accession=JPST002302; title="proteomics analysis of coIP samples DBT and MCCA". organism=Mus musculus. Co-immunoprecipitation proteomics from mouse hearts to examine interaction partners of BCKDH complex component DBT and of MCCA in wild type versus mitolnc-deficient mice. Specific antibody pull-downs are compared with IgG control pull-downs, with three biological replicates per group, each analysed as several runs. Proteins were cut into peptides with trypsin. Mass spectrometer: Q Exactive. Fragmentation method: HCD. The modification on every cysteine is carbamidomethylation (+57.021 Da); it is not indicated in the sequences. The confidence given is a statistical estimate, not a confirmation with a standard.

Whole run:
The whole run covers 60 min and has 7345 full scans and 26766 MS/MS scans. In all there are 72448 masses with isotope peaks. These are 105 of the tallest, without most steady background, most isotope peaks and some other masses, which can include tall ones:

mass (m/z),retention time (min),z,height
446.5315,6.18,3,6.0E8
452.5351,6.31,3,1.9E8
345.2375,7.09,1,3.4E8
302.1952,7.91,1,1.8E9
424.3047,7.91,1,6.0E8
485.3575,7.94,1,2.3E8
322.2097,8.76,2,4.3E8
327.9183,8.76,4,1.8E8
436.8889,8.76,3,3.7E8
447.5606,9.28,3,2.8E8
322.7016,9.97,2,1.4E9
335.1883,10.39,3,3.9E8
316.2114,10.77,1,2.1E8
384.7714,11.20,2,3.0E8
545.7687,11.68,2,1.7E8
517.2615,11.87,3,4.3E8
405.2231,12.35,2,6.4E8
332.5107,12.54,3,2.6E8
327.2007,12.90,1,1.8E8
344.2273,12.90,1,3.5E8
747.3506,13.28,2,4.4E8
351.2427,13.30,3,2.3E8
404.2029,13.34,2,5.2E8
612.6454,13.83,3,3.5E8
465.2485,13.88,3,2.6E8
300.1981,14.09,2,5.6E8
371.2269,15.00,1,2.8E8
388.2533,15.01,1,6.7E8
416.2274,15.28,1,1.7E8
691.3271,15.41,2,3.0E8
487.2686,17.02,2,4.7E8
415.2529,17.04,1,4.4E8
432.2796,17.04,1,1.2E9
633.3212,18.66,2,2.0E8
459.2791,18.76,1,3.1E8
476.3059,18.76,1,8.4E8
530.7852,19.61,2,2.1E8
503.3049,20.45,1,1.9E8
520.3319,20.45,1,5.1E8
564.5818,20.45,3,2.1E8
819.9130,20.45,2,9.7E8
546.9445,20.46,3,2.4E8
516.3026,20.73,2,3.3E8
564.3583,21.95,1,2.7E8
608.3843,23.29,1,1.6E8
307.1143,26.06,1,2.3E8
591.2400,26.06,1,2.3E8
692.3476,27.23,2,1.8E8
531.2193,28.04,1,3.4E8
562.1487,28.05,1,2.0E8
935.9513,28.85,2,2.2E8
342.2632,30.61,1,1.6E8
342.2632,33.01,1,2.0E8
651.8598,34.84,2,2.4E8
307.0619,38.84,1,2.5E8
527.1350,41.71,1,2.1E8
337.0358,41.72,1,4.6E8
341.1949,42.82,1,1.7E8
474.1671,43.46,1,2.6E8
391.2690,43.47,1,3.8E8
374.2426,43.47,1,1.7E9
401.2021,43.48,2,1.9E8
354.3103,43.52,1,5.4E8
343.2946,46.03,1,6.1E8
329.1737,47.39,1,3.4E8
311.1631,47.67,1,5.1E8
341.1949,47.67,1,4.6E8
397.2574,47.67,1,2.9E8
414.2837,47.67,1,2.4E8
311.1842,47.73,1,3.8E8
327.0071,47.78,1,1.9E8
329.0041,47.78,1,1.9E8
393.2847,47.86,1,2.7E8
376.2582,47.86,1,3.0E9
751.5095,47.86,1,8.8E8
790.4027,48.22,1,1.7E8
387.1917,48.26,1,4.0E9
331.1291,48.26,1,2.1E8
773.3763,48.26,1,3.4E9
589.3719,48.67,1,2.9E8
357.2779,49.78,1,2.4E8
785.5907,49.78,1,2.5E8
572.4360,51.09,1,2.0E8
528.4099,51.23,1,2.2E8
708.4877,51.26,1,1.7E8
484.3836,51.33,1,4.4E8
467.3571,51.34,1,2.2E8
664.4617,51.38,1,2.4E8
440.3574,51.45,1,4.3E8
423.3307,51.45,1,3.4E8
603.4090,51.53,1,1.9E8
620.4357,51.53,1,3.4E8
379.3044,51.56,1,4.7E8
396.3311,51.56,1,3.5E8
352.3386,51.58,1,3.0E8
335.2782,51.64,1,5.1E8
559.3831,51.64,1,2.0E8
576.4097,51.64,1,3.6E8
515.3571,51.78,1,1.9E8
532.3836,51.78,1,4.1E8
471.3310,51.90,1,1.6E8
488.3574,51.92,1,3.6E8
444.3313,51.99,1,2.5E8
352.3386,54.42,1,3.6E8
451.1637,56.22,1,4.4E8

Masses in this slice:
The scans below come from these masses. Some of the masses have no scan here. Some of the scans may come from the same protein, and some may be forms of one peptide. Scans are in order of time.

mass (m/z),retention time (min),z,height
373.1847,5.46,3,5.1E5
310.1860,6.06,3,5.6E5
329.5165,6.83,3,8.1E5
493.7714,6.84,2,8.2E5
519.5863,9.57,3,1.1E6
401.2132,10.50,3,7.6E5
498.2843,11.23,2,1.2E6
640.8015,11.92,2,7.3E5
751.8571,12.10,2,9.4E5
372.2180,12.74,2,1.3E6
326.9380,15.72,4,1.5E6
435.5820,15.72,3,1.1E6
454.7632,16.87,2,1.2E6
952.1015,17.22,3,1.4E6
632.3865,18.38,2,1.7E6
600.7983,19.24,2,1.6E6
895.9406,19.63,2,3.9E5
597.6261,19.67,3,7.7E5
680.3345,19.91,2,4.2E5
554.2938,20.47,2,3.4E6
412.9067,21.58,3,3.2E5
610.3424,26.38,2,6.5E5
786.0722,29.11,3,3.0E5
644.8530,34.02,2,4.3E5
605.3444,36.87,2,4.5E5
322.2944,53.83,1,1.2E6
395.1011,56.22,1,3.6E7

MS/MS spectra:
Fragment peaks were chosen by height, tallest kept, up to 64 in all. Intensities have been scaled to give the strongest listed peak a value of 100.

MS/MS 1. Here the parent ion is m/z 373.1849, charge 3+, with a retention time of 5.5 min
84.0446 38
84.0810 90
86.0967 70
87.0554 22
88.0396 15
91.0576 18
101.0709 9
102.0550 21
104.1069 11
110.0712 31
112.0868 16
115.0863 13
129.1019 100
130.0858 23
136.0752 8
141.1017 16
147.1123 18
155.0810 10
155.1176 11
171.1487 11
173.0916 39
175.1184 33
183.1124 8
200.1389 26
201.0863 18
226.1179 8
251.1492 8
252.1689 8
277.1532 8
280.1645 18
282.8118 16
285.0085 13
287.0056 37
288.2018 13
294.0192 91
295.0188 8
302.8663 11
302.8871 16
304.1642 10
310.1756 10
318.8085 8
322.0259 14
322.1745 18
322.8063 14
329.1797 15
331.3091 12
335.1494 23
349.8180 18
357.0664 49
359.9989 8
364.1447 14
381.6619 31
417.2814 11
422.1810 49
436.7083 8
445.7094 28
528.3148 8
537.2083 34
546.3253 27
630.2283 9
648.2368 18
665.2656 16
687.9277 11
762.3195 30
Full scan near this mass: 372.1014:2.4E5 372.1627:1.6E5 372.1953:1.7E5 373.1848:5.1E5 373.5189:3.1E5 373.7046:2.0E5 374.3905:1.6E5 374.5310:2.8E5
Best match: NLKPQDSCR
Reliability: 99%
From: Obscurin (Obscn, A2AAJ9)
Ions assigned: {"175.1184": "y1", "335.1494": "y2", "422.1810": "y3", "537.2083": "y4", "665.2656": "y5", "762.3195": "y6", "381.6619": "y6(2+)", "445.7094": "y7(2+)", "648.2368": "y5-17", "436.7083": "y7-18(2+)", "87.0554": "a1", "200.1389": "a2", "84.0446": "Imm-Q-17", "84.0810": "Imm-K-17", "86.0967": "Imm-L/I", "88.0396": "Imm-D", "101.0709": "Imm-Q", "112.0868": "Imm-R-17"}

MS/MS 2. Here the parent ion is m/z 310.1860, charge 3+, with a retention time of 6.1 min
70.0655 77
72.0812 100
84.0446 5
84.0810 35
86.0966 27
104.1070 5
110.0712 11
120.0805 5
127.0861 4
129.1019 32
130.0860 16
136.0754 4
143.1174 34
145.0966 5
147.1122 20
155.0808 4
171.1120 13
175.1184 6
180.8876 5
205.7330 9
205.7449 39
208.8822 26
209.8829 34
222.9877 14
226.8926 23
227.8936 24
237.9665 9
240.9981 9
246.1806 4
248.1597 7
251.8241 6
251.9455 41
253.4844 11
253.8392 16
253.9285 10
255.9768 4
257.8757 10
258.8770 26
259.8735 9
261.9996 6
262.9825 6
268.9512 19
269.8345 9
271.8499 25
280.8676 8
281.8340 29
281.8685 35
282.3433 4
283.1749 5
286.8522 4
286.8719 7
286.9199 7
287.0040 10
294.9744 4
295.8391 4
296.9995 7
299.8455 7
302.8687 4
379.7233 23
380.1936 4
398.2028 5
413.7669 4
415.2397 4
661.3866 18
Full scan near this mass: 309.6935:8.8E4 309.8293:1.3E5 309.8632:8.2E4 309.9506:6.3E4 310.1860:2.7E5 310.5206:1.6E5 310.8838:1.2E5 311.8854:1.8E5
Best match: AAVVENVVK
Reliability: 55%
From: Zinc finger protein ubi-d4 (Dpf2, Q61103), if the peptide is right
Ions assigned: {"147.1122": "y1", "246.1806": "y2", "129.1019": "y1-18", "130.0860": "y1-17", "72.0812": "Imm-V", "84.0446": "Imm-E-18", "84.0810": "Imm-K-17"}

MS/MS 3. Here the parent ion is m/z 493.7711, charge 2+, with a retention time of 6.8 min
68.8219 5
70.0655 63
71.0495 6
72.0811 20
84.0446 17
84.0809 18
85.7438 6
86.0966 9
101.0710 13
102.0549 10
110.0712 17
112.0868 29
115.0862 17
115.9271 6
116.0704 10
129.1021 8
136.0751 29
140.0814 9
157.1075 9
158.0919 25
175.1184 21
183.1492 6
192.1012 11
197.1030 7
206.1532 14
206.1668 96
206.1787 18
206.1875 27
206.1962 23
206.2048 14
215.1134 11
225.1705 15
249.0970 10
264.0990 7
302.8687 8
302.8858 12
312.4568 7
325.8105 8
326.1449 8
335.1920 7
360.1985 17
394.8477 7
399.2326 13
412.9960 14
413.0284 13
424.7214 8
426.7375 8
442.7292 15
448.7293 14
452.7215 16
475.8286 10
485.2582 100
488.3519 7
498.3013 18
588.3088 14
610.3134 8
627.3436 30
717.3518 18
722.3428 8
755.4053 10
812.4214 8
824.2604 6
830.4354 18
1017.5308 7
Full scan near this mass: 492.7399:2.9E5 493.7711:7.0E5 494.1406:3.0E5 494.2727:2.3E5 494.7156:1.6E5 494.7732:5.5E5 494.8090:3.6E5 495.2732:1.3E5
Best match: RLEVEQGR
Reliability: 99%
From: a variant or close relative of Obscurin (Obscn, A2AAJ9)
Ions assigned: {"175.1184": "y1", "360.1985": "y3", "588.3088": "y5", "717.3518": "y6", "830.4354": "y7", "399.2326": "b3", "498.3013": "b4", "627.3436": "b5", "755.4053": "b6", "812.4214": "b7", "157.1075": "y1-18", "158.0919": "y1-17", "215.1134": "y2-17", "610.3134": "b5-17", "485.2582": "precursor-17(2+)", "72.0811": "Imm-V", "84.0446": "Imm-E-18", "86.0966": "Imm-L/I", "101.0710": "Imm-Q", "102.0549": "Imm-E", "112.0868": "Imm-R-17"}

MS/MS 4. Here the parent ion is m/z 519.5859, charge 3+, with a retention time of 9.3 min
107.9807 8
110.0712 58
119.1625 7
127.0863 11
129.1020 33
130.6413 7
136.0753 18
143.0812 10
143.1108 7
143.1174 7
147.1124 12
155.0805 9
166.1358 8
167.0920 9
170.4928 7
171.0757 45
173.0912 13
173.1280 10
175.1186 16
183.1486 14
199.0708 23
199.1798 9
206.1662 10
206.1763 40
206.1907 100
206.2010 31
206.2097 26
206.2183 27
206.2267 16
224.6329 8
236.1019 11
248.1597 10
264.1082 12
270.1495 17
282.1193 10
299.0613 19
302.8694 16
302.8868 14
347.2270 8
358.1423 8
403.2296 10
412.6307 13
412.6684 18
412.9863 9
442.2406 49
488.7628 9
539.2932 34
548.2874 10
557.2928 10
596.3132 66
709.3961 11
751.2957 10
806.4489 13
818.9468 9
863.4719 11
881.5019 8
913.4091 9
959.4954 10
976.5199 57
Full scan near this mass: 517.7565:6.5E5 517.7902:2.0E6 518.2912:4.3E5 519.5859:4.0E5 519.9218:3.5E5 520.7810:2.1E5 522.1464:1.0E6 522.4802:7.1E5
Best match: unknown

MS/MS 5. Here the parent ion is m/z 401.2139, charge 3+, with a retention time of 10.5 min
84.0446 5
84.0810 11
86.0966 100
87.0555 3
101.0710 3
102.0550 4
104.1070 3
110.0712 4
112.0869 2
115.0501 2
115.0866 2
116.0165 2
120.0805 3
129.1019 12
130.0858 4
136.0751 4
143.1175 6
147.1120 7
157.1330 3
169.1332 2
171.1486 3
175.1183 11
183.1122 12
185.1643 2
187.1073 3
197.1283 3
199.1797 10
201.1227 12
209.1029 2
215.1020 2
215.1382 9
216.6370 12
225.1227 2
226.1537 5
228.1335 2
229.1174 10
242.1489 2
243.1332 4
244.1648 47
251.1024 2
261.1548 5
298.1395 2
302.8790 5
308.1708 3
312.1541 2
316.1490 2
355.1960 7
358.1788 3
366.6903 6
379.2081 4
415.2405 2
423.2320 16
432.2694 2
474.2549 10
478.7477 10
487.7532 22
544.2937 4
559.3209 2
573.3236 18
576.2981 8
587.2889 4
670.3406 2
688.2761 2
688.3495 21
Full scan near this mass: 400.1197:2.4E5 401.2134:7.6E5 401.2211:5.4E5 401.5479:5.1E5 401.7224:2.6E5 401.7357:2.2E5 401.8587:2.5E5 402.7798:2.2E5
Best match: GGLELQGDTRR
Reliability: 99%
From: Obscurin (Obscn, A2AAJ9)
Ions assigned: {"175.1183": "y1", "432.2694": "y3", "216.6370": "y3(2+)", "366.6903": "y6(2+)", "423.2320": "y7(2+)", "487.7532": "y8(2+)", "544.2937": "y9(2+)", "115.0501": "b2", "228.1335": "b3", "415.2405": "y3-17", "587.2889": "y5-17", "358.1788": "y6-17(2+)", "478.7477": "y8-18(2+)", "87.0555": "a2", "84.0446": "Imm-E-18", "86.0966": "Imm-L/I", "101.0710": "Imm-Q", "102.0550": "Imm-E", "112.0869": "Imm-R-17"}

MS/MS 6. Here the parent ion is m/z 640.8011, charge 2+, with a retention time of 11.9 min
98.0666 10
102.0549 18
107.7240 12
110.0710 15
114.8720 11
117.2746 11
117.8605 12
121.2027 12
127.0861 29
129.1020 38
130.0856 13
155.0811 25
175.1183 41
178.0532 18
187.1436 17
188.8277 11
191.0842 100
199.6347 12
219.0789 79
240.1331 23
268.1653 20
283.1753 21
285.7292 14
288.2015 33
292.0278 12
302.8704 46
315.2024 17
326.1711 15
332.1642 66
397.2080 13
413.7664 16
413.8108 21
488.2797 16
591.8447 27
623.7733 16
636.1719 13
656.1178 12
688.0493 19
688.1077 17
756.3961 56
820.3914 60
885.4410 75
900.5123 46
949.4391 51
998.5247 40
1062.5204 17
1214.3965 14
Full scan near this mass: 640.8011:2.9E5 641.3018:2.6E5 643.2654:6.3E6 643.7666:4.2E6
Best match: M(ox)ALEGQM(ox)AELR
Reliability: 99%
From: Obscurin (Obscn, A2AAJ9)
Ions assigned: {"175.1183": "y1", "288.2015": "y2", "488.2797": "y4", "820.3914": "y7", "949.4391": "y8", "1062.5204": "y9", "219.0789": "b2", "332.1642": "b3", "756.3961": "y7-64", "885.4410": "y8-64", "998.5247": "y9-64", "155.0811": "b2-64", "268.1653": "b3-64", "397.2080": "b4-64", "191.0842": "a2", "102.0549": "Imm-E"}

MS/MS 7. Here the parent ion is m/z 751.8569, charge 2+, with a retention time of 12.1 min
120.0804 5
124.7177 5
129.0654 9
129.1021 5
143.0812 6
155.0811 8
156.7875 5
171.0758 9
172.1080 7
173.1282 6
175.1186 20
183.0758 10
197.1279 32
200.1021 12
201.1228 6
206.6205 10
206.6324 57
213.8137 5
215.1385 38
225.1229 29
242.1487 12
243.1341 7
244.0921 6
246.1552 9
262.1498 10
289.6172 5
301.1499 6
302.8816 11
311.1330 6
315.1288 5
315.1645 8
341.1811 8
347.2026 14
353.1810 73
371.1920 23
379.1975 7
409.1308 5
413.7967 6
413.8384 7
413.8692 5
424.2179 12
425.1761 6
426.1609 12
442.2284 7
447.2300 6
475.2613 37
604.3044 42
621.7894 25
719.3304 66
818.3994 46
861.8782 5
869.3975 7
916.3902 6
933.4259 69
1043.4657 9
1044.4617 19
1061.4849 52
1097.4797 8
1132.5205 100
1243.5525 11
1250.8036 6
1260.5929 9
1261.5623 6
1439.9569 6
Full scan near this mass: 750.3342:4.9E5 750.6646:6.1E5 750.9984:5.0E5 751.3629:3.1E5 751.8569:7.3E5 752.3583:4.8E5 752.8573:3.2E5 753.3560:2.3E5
Best match: ELQAQDVDEGATAR
Reliability: 99%
From: Obscurin (Obscn, A2AAJ9)
Ions assigned: {"175.1186": "y1", "246.1552": "y2", "347.2026": "y3", "475.2613": "y5", "604.3044": "y6", "719.3304": "y7", "818.3994": "y8", "933.4259": "y9", "1061.4849": "y10", "1132.5205": "y11", "243.1341": "b2", "371.1920": "b3", "442.2284": "b4", "1043.4657": "y10-18", "1044.4617": "y10-17", "1243.5525": "y12-17", "621.7894": "y12-18(2+)", "225.1229": "b2-18", "353.1810": "b3-18", "424.2179": "b4-18", "215.1385": "a2", "129.0654": "int GA", "172.1080": "int QA-28", "200.1021": "int QA", "242.1487": "int LQ", "244.0921": "int QD", "301.1499": "int GATA", "315.1288": "int AQD"}

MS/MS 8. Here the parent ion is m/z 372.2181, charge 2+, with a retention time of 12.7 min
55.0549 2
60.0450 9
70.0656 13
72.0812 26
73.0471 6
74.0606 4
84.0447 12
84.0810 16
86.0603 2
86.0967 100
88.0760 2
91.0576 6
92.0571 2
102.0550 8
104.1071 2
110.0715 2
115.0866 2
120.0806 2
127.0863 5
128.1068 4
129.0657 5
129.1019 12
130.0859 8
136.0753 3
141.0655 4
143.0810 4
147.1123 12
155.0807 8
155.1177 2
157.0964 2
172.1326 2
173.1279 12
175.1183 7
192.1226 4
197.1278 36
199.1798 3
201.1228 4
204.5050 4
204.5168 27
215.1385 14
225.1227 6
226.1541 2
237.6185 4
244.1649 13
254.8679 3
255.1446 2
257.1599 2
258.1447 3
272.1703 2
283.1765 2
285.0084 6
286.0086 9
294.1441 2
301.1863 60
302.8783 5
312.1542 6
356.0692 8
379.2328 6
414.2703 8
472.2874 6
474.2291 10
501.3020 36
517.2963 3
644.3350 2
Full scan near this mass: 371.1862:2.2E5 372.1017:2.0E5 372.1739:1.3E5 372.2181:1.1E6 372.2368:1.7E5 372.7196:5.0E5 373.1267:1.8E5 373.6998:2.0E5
Best match: ELSLGPK
Reliability: 99%
From: Obscurin (Obscn, A2AAJ9)
Ions assigned: {"147.1123": "y1", "244.1649": "y2", "301.1863": "y3", "414.2703": "y4", "501.3020": "y5", "129.1019": "y1-18", "130.0859": "y1-17", "226.1541": "y2-18", "283.1765": "y3-18", "225.1227": "b2-18", "312.1542": "b3-18", "102.0550": "a1", "215.1385": "a2", "127.0863": "int GP-28", "155.0807": "int GP", "173.1279": "int LS-28", "201.1228": "int LS", "258.1447": "int SLG", "60.0450": "Imm-S", "70.0656": "Imm-P", "84.0447": "Imm-E-18", "84.0810": "Imm-K-17", "86.0967": "Imm-L/I"}

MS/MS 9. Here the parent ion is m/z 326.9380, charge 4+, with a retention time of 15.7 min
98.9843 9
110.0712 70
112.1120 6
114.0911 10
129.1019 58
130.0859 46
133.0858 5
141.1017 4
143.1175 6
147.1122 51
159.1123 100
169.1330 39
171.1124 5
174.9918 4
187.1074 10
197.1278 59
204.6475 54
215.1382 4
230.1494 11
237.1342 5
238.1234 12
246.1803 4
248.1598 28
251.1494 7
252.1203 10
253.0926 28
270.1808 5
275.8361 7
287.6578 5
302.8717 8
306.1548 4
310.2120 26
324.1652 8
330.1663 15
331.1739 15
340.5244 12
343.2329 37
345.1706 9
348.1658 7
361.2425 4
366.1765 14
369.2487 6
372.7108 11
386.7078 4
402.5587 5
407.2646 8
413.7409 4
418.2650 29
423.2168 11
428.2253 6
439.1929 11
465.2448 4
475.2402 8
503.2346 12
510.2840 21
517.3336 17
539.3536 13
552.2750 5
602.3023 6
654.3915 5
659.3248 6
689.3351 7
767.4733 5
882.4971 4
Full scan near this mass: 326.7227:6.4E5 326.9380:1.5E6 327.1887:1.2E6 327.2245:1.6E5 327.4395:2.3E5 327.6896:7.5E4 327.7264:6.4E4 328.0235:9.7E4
Best match: VSVHDLHVGITK
Reliability: 99%
From: Obscurin (Obscn, A2AAJ9)
Ions assigned: {"147.1122": "y1", "248.1598": "y2", "361.2425": "y3", "418.2650": "y4", "517.3336": "y5", "654.3915": "y6", "767.4733": "y7", "882.4971": "y8", "510.2840": "y9(2+)", "340.5244": "y9(3+)", "402.5587": "y11(3+)", "187.1074": "b2", "129.1019": "y1-18", "130.0859": "y1-17", "230.1494": "y2-18", "343.2329": "y3-18", "159.1123": "a2", "143.1175": "int GI-28", "171.1124": "int GI", "197.1278": "int IT-18", "215.1382": "int IT", "237.1342": "int VH", "251.1494": "int LH", "253.0926": "int HD", "270.1808": "int VGI", "306.1548": "int SVH-18", "324.1652": "int SVH", "366.1765": "int HDL", "439.1929": "int SVHD", "465.2448": "int VHDL", "503.2346": "int HDLH", "110.0712": "Imm-H"}

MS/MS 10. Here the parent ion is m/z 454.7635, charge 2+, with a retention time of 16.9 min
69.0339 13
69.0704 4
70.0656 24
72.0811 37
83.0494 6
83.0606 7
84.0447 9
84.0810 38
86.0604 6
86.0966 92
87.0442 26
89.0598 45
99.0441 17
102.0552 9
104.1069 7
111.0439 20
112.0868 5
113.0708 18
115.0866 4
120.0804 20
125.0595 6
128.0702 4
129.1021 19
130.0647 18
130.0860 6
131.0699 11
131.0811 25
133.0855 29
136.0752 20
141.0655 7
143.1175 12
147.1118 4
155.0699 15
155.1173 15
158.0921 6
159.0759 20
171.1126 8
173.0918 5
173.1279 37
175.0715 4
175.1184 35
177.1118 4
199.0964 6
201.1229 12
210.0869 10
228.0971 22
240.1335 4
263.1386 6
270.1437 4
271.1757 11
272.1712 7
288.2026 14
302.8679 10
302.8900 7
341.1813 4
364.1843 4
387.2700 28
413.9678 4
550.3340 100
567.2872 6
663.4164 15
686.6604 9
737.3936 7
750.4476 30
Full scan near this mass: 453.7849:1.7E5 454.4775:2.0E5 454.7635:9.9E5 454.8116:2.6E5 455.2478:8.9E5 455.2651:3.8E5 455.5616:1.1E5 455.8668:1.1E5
Best match: ASSIYVIR
Reliability: 99%
From: Obscurin (Obscn, A2AAJ9)
Ions assigned: {"175.1184": "y1", "288.2026": "y2", "387.2700": "y3", "550.3340": "y4", "663.4164": "y5", "750.4476": "y6", "159.0759": "b2", "158.0921": "y1-17", "271.1757": "y2-17", "141.0655": "b2-18", "228.0971": "b3-18", "341.1813": "b4-18", "131.0811": "a2", "173.1279": "int SI-28", "175.0715": "int SS", "201.1229": "int SI", "263.1386": "int YV", "364.1843": "int SIY", "72.0811": "Imm-V", "86.0966": "Imm-L/I", "112.0868": "Imm-R-17", "136.0752": "Imm-Y"}

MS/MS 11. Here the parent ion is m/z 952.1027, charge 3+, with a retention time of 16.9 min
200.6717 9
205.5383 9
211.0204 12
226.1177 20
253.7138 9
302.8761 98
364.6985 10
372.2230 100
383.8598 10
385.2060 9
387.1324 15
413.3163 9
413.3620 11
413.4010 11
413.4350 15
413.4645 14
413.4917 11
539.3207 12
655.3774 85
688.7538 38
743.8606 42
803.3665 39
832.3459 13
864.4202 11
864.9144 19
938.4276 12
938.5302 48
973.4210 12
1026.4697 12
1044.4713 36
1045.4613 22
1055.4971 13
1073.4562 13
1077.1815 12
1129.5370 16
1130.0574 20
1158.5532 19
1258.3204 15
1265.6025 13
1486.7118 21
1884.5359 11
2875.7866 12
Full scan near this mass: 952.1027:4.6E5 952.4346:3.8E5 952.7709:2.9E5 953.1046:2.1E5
Best match: unknown

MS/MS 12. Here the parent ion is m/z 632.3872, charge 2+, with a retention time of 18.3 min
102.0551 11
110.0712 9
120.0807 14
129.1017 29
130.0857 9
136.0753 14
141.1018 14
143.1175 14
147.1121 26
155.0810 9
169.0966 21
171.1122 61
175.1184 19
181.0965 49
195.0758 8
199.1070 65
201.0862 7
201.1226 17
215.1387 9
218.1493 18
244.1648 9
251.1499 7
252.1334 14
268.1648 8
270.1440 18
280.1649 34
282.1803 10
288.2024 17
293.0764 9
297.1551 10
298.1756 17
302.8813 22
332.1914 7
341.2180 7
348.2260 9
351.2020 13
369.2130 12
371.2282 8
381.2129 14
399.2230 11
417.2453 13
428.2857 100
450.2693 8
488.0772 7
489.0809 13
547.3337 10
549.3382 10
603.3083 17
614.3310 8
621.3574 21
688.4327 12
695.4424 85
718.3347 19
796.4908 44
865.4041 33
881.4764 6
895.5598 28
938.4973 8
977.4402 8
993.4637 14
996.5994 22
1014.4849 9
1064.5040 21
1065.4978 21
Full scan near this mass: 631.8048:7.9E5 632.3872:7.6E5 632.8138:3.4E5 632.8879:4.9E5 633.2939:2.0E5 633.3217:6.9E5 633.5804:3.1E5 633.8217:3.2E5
Best match: VAPTVTPAVPLAK
Reliability: 99%
From: Obscurin (Obscn, A2AAJ9)
Ions assigned: {"147.1121": "y1", "218.1493": "y2", "428.2857": "y4", "695.4424": "y7", "348.2260": "y7(2+)", "796.4908": "y8", "895.5598": "y9", "996.5994": "y10", "547.3337": "y11(2+)", "171.1122": "b2", "268.1648": "b3", "369.2130": "b4", "129.1017": "y1-18", "130.0857": "y1-17", "201.1226": "y2-17", "351.2020": "b4-18", "450.2693": "b5-18", "143.1175": "a2", "341.2180": "a4", "252.1334": "int APT-18", "270.1440": "int APT", "280.1649": "int PTV-18", "282.1803": "int PLA", "298.1756": "int PTV", "399.2230": "int PTVT", "549.3382": "int PAVPLA"}

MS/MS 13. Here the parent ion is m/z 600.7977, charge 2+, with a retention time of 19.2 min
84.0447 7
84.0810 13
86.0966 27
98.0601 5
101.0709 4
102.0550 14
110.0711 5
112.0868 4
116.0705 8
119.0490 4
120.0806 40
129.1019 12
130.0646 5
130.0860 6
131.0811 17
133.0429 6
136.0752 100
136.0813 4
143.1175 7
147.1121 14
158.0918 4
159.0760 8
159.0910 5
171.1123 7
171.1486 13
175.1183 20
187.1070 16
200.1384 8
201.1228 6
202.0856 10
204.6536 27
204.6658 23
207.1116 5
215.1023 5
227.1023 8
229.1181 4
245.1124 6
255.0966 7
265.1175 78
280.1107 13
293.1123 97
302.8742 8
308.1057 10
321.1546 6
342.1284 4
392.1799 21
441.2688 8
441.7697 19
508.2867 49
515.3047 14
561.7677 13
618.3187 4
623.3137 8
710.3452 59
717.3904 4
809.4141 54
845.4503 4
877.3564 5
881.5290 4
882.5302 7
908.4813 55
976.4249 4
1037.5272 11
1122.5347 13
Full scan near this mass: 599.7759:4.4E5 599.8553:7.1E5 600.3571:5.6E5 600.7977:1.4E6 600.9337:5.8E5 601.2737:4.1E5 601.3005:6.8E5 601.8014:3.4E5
Best match: YEVVSDGLYR
Reliability: 99%
From: Obscurin (Obscn, A2AAJ9)
Ions assigned: {"175.1183": "y1", "508.2867": "y4", "623.3137": "y5", "710.3452": "y6", "809.4141": "y7", "908.4813": "y8", "1037.5272": "y9", "293.1123": "b2", "392.1799": "b3", "158.0918": "y1-17", "321.1546": "y2-17", "265.1175": "a2", "143.1175": "int GL-28", "171.1123": "int GL", "187.1070": "int VS", "201.1228": "int EV-28", "229.1181": "int EV", "84.0447": "Imm-E-18", "86.0966": "Imm-L/I", "102.0550": "Imm-E", "112.0868": "Imm-R-17", "136.0752": "Imm-Y"}

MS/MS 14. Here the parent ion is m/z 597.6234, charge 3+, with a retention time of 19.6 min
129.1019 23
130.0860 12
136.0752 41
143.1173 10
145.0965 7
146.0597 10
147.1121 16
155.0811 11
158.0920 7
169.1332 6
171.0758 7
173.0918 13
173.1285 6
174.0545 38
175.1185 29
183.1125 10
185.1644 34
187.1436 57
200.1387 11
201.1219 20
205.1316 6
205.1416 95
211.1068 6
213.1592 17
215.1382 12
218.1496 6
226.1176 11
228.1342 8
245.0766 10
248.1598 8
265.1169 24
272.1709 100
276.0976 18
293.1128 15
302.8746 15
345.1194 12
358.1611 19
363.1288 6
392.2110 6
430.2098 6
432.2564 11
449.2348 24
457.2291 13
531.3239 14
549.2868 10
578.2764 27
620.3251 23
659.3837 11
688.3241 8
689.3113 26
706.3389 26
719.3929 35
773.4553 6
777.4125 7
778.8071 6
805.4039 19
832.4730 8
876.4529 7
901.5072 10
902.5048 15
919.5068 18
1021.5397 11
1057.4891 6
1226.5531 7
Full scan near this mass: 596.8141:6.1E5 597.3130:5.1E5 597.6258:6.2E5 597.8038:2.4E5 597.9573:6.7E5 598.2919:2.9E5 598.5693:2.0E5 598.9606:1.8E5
Best match: VIEDLEDTAVQEGSSAK
Reliability: 99%
From: Obscurin (Obscn, A2AAJ9)
Ions assigned: {"147.1121": "y1", "218.1496": "y2", "392.2110": "y4", "449.2348": "y5", "578.2764": "y6", "706.3389": "y7", "805.4039": "y8", "213.1592": "b2", "457.2291": "b4", "129.1019": "y1-18", "130.0860": "y1-17", "200.1387": "y2-18", "201.1219": "y2-17", "688.3241": "y7-18", "689.3113": "y7-17", "430.2098": "y9-17(2+)", "185.1644": "a2", "358.1611": "int IED"}

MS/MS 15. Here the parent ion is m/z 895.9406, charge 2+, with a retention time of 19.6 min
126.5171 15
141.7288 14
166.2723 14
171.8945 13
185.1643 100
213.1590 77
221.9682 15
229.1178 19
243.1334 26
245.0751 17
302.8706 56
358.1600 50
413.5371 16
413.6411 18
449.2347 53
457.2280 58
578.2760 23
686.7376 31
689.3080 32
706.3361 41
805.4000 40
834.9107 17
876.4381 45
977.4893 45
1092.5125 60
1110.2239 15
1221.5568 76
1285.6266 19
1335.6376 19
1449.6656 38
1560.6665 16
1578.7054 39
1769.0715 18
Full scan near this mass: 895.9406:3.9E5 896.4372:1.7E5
The same neutral mass as scan 14, at another charge and at about the same time. The peaks in common include scan 14's b2, b4, y5, y6, y7 and y8.
Best match: VIEDLEDTAVQEGSSAK
Reliability: 90%
From: Obscurin (Obscn, A2AAJ9)
Ions assigned: {"449.2347": "y5", "578.2760": "y6", "706.3361": "y7", "805.4000": "y8", "876.4381": "y9", "977.4893": "y10", "1092.5125": "y11", "1221.5568": "y12", "1449.6656": "y14", "1578.7054": "y15", "213.1590": "b2", "457.2280": "b4", "689.3080": "y7-17", "185.1643": "a2", "229.1178": "int DL", "243.1334": "int IE", "245.0751": "int ED", "358.1600": "int IED"}

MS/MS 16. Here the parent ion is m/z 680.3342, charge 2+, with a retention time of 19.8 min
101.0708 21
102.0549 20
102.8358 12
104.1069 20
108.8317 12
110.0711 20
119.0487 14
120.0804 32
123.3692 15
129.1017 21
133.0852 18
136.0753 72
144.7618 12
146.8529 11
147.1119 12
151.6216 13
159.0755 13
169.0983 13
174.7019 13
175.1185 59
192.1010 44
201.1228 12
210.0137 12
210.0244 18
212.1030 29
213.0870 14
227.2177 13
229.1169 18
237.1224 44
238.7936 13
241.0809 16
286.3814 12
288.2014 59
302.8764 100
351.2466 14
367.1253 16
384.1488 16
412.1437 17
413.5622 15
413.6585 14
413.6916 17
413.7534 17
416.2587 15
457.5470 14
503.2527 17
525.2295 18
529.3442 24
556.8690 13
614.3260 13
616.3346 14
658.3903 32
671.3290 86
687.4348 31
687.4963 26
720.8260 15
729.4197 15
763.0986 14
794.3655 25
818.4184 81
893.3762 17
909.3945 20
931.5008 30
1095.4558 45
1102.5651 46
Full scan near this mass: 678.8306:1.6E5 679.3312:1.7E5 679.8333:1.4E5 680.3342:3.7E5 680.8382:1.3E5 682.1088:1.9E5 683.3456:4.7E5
Best match: QEGNLCELQIR
Reliability: 99%
From: Obscurin (Obscn, A2AAJ9)
Ions assigned: {"175.1185": "y1", "288.2014": "y2", "416.2587": "y3", "529.3442": "y4", "658.3903": "y5", "818.4184": "y6", "931.5008": "y7", "1102.5651": "y9", "241.0809": "b2-17", "412.1437": "b4-17", "525.2295": "b5-17", "101.0708": "a1", "671.3290": "precursor-18(2+)", "102.0549": "Imm-E"}

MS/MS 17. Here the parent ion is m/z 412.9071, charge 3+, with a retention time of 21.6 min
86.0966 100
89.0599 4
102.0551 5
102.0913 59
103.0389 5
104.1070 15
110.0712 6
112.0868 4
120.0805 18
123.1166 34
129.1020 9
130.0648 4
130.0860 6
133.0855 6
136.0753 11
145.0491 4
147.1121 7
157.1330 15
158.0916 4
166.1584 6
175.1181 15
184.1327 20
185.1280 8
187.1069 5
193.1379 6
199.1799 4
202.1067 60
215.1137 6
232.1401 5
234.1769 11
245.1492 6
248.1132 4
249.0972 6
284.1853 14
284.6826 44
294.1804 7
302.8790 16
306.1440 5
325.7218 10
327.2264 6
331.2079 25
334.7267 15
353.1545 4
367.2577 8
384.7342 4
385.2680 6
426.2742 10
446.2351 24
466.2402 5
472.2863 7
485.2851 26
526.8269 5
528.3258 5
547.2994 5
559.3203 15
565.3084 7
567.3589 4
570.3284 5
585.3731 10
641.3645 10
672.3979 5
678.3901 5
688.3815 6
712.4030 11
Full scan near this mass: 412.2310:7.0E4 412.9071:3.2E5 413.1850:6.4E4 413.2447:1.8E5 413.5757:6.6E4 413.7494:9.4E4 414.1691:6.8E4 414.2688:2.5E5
Best match: QHSLVLLDVGR
Reliability: 99%
From: Obscurin (Obscn, A2AAJ9)
Ions assigned: {"175.1181": "y1", "232.1401": "y2", "331.2079": "y3", "446.2351": "y4", "559.3203": "y5", "672.3979": "y6", "353.1545": "b3", "466.2402": "b4", "565.3084": "b5", "678.3901": "b6", "158.0916": "y1-17", "215.1137": "y2-17", "248.1132": "b2-18", "249.0972": "b2-17", "547.2994": "b5-18", "86.0966": "Imm-L/I", "110.0712": "Imm-H", "112.0868": "Imm-R-17"}

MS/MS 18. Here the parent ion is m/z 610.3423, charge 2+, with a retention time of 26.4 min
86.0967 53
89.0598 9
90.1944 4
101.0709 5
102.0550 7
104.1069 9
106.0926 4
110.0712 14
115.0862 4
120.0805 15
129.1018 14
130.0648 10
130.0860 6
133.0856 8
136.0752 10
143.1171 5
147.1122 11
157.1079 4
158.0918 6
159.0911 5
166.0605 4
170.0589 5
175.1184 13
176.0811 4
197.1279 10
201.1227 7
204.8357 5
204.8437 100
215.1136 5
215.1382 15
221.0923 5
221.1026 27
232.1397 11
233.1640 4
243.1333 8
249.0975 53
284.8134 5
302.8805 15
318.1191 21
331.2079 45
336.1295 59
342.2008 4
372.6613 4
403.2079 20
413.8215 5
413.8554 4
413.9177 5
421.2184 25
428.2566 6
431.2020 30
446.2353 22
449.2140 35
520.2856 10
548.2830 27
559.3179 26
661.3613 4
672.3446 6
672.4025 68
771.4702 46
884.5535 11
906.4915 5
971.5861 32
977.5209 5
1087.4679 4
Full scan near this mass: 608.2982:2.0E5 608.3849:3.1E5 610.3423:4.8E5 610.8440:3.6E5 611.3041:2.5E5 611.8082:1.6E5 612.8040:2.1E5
Compared with scan 17, the neutral mass is about 17.03 Da lighter. The peaks in common include scan 17's y1, y2, y3, y4, y5 and y6. Shifted by that mass: scan 17's b3 to 336.1295, b4 to 449.2140, b5 to 548.2830, b6 to 661.3613.
Best match: (pyro)-QHSLVLLDVGR
Reliability: 99%
From: Obscurin (Obscn, A2AAJ9)
Ions assigned: {"175.1184": "y1", "232.1397": "y2", "331.2079": "y3", "446.2353": "y4", "559.3179": "y5", "672.4025": "y6", "771.4702": "y7", "884.5535": "y8", "971.5861": "y9", "249.0975": "b2", "336.1295": "b3", "449.2140": "b4", "548.2830": "b5", "661.3613": "b6", "157.1079": "y1-18", "158.0918": "y1-17", "215.1136": "y2-17", "318.1191": "b3-18", "431.2020": "b4-18", "221.1026": "a2", "421.2184": "a4", "520.2856": "a5", "201.1227": "int SL", "342.2008": "int LLD", "86.0967": "Imm-L/I", "101.0709": "Imm-Q", "110.0712": "Imm-H"}

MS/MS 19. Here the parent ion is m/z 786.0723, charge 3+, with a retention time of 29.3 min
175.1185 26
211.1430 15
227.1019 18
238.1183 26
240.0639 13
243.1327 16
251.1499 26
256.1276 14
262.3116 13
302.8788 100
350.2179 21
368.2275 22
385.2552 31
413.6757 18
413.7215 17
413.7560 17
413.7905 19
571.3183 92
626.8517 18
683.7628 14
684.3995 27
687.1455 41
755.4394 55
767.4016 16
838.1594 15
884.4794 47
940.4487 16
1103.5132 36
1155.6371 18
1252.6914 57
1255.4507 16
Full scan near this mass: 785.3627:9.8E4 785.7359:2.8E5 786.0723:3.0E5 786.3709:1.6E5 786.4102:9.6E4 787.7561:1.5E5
Best match: LHVSLM(ox)ENYPGTLEALGEPIR via the M+1 peak
Reliability: 99%
From: Obscurin (Obscn, A2AAJ9)
Ions assigned: {"175.1185": "y1", "385.2552": "y3", "571.3183": "y5", "684.3995": "y6", "755.4394": "y7", "884.4794": "y8", "1155.6371": "y11", "1252.6914": "y12", "626.8517": "y12(2+)", "251.1499": "b2", "350.2179": "b3", "940.4487": "b8", "1103.5132": "b9", "368.2275": "y3-17", "211.1430": "int PI", "227.1019": "int EP", "238.1183": "int PGT-18", "243.1327": "int LE", "256.1276": "int PGT"}

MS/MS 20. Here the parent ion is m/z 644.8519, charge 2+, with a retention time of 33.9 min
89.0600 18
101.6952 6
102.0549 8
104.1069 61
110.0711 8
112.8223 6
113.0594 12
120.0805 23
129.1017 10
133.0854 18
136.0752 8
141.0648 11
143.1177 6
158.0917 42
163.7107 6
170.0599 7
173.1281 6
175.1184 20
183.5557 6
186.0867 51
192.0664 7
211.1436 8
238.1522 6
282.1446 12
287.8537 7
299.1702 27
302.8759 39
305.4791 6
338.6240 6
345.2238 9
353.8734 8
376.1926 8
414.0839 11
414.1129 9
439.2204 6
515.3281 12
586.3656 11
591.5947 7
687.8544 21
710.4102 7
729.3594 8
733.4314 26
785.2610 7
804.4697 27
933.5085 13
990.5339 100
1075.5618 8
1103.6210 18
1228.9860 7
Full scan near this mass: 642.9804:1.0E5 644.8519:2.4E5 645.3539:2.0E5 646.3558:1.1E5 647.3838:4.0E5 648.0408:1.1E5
Best match: NAIGEAFAAVGLR
Reliability: 99%
From: Obscurin (Obscn, A2AAJ9)
Ions assigned: {"175.1184": "y1", "345.2238": "y3", "515.3281": "y5", "586.3656": "y6", "733.4314": "y7", "804.4697": "y8", "933.5085": "y9", "990.5339": "y10", "1103.6210": "y11", "186.0867": "b2", "299.1702": "b3", "282.1446": "b3-17", "158.0917": "a2", "102.0549": "Imm-E", "120.0805": "Imm-F"}

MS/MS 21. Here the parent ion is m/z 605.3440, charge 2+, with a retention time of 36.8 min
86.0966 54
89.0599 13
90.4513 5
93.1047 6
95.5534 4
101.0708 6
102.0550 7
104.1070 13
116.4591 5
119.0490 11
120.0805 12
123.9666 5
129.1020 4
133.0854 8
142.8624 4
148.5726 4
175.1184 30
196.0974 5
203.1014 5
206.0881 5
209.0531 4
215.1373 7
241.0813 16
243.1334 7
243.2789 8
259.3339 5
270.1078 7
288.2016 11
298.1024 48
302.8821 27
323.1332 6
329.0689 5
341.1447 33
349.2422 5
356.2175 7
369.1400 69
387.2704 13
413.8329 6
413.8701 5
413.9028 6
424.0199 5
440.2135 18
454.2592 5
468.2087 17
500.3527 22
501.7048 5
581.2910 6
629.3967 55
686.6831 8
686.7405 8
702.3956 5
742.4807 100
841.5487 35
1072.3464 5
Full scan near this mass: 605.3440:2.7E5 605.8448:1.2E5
Best match: (pyro)-QEGAVLELVIR
Reliability: 99%
From: Obscurin (Obscn, A2AAJ9)
Ions assigned: {"175.1184": "y1", "288.2016": "y2", "387.2704": "y3", "500.3527": "y4", "629.3967": "y5", "742.4807": "y6", "841.5487": "y7", "241.0813": "b2", "298.1024": "b3", "369.1400": "b4", "468.2087": "b5", "581.2910": "b6", "270.1078": "a3", "341.1447": "a4", "440.2135": "a5", "215.1373": "int LE-28", "243.1334": "int LE", "356.2175": "int LEL", "86.0966": "Imm-L/I", "101.0708": "Imm-Q", "102.0550": "Imm-E"}

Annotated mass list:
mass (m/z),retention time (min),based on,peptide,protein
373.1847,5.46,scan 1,NLKPQDSCR,Obscn
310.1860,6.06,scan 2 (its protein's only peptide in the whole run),AAVVENVVK (uncertain),"Dpf2, if the peptide is right (rests on one peptide)"
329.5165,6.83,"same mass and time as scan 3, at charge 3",RLEVEQGR,a variant or close relative of Obscn
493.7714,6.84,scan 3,RLEVEQGR,a variant or close relative of Obscn
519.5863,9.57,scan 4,unlabelled,-
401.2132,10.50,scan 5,GGLELQGDTRR,Obscn
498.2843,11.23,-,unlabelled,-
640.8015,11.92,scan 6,M(ox)ALEGQM(ox)AELR,Obscn
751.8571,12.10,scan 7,ELQAQDVDEGATAR,Obscn
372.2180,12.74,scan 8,ELSLGPK,Obscn
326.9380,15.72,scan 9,VSVHDLHVGITK,Obscn
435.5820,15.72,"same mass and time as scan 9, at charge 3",VSVHDLHVGITK,Obscn
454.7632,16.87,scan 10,ASSIYVIR,Obscn
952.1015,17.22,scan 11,unlabelled,-
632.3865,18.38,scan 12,VAPTVTPAVPLAK,Obscn
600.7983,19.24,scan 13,YEVVSDGLYR,Obscn
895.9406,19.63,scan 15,VIEDLEDTAVQEGSSAK,Obscn
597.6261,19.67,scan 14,VIEDLEDTAVQEGSSAK,Obscn
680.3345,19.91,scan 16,QEGNLCELQIR,Obscn
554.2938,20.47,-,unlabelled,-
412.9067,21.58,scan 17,QHSLVLLDVGR,Obscn
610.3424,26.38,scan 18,(pyro)-QHSLVLLDVGR,Obscn
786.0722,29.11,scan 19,LHVSLM(ox)ENYPGTLEALGEPIR via the M+1 peak,Obscn
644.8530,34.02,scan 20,NAIGEAFAAVGLR,Obscn
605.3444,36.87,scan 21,(pyro)-QEGAVLELVIR,Obscn
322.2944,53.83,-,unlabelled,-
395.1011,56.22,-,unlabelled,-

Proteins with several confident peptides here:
- Scans 1, 3, 5, 6, 7, 8, 9, 10, 12, 13, 14, 15, 16, 17, 18, 19, 20 and 21: 16 peptides of Obscurin (Obscn, A2AAJ9) or of its close relatives.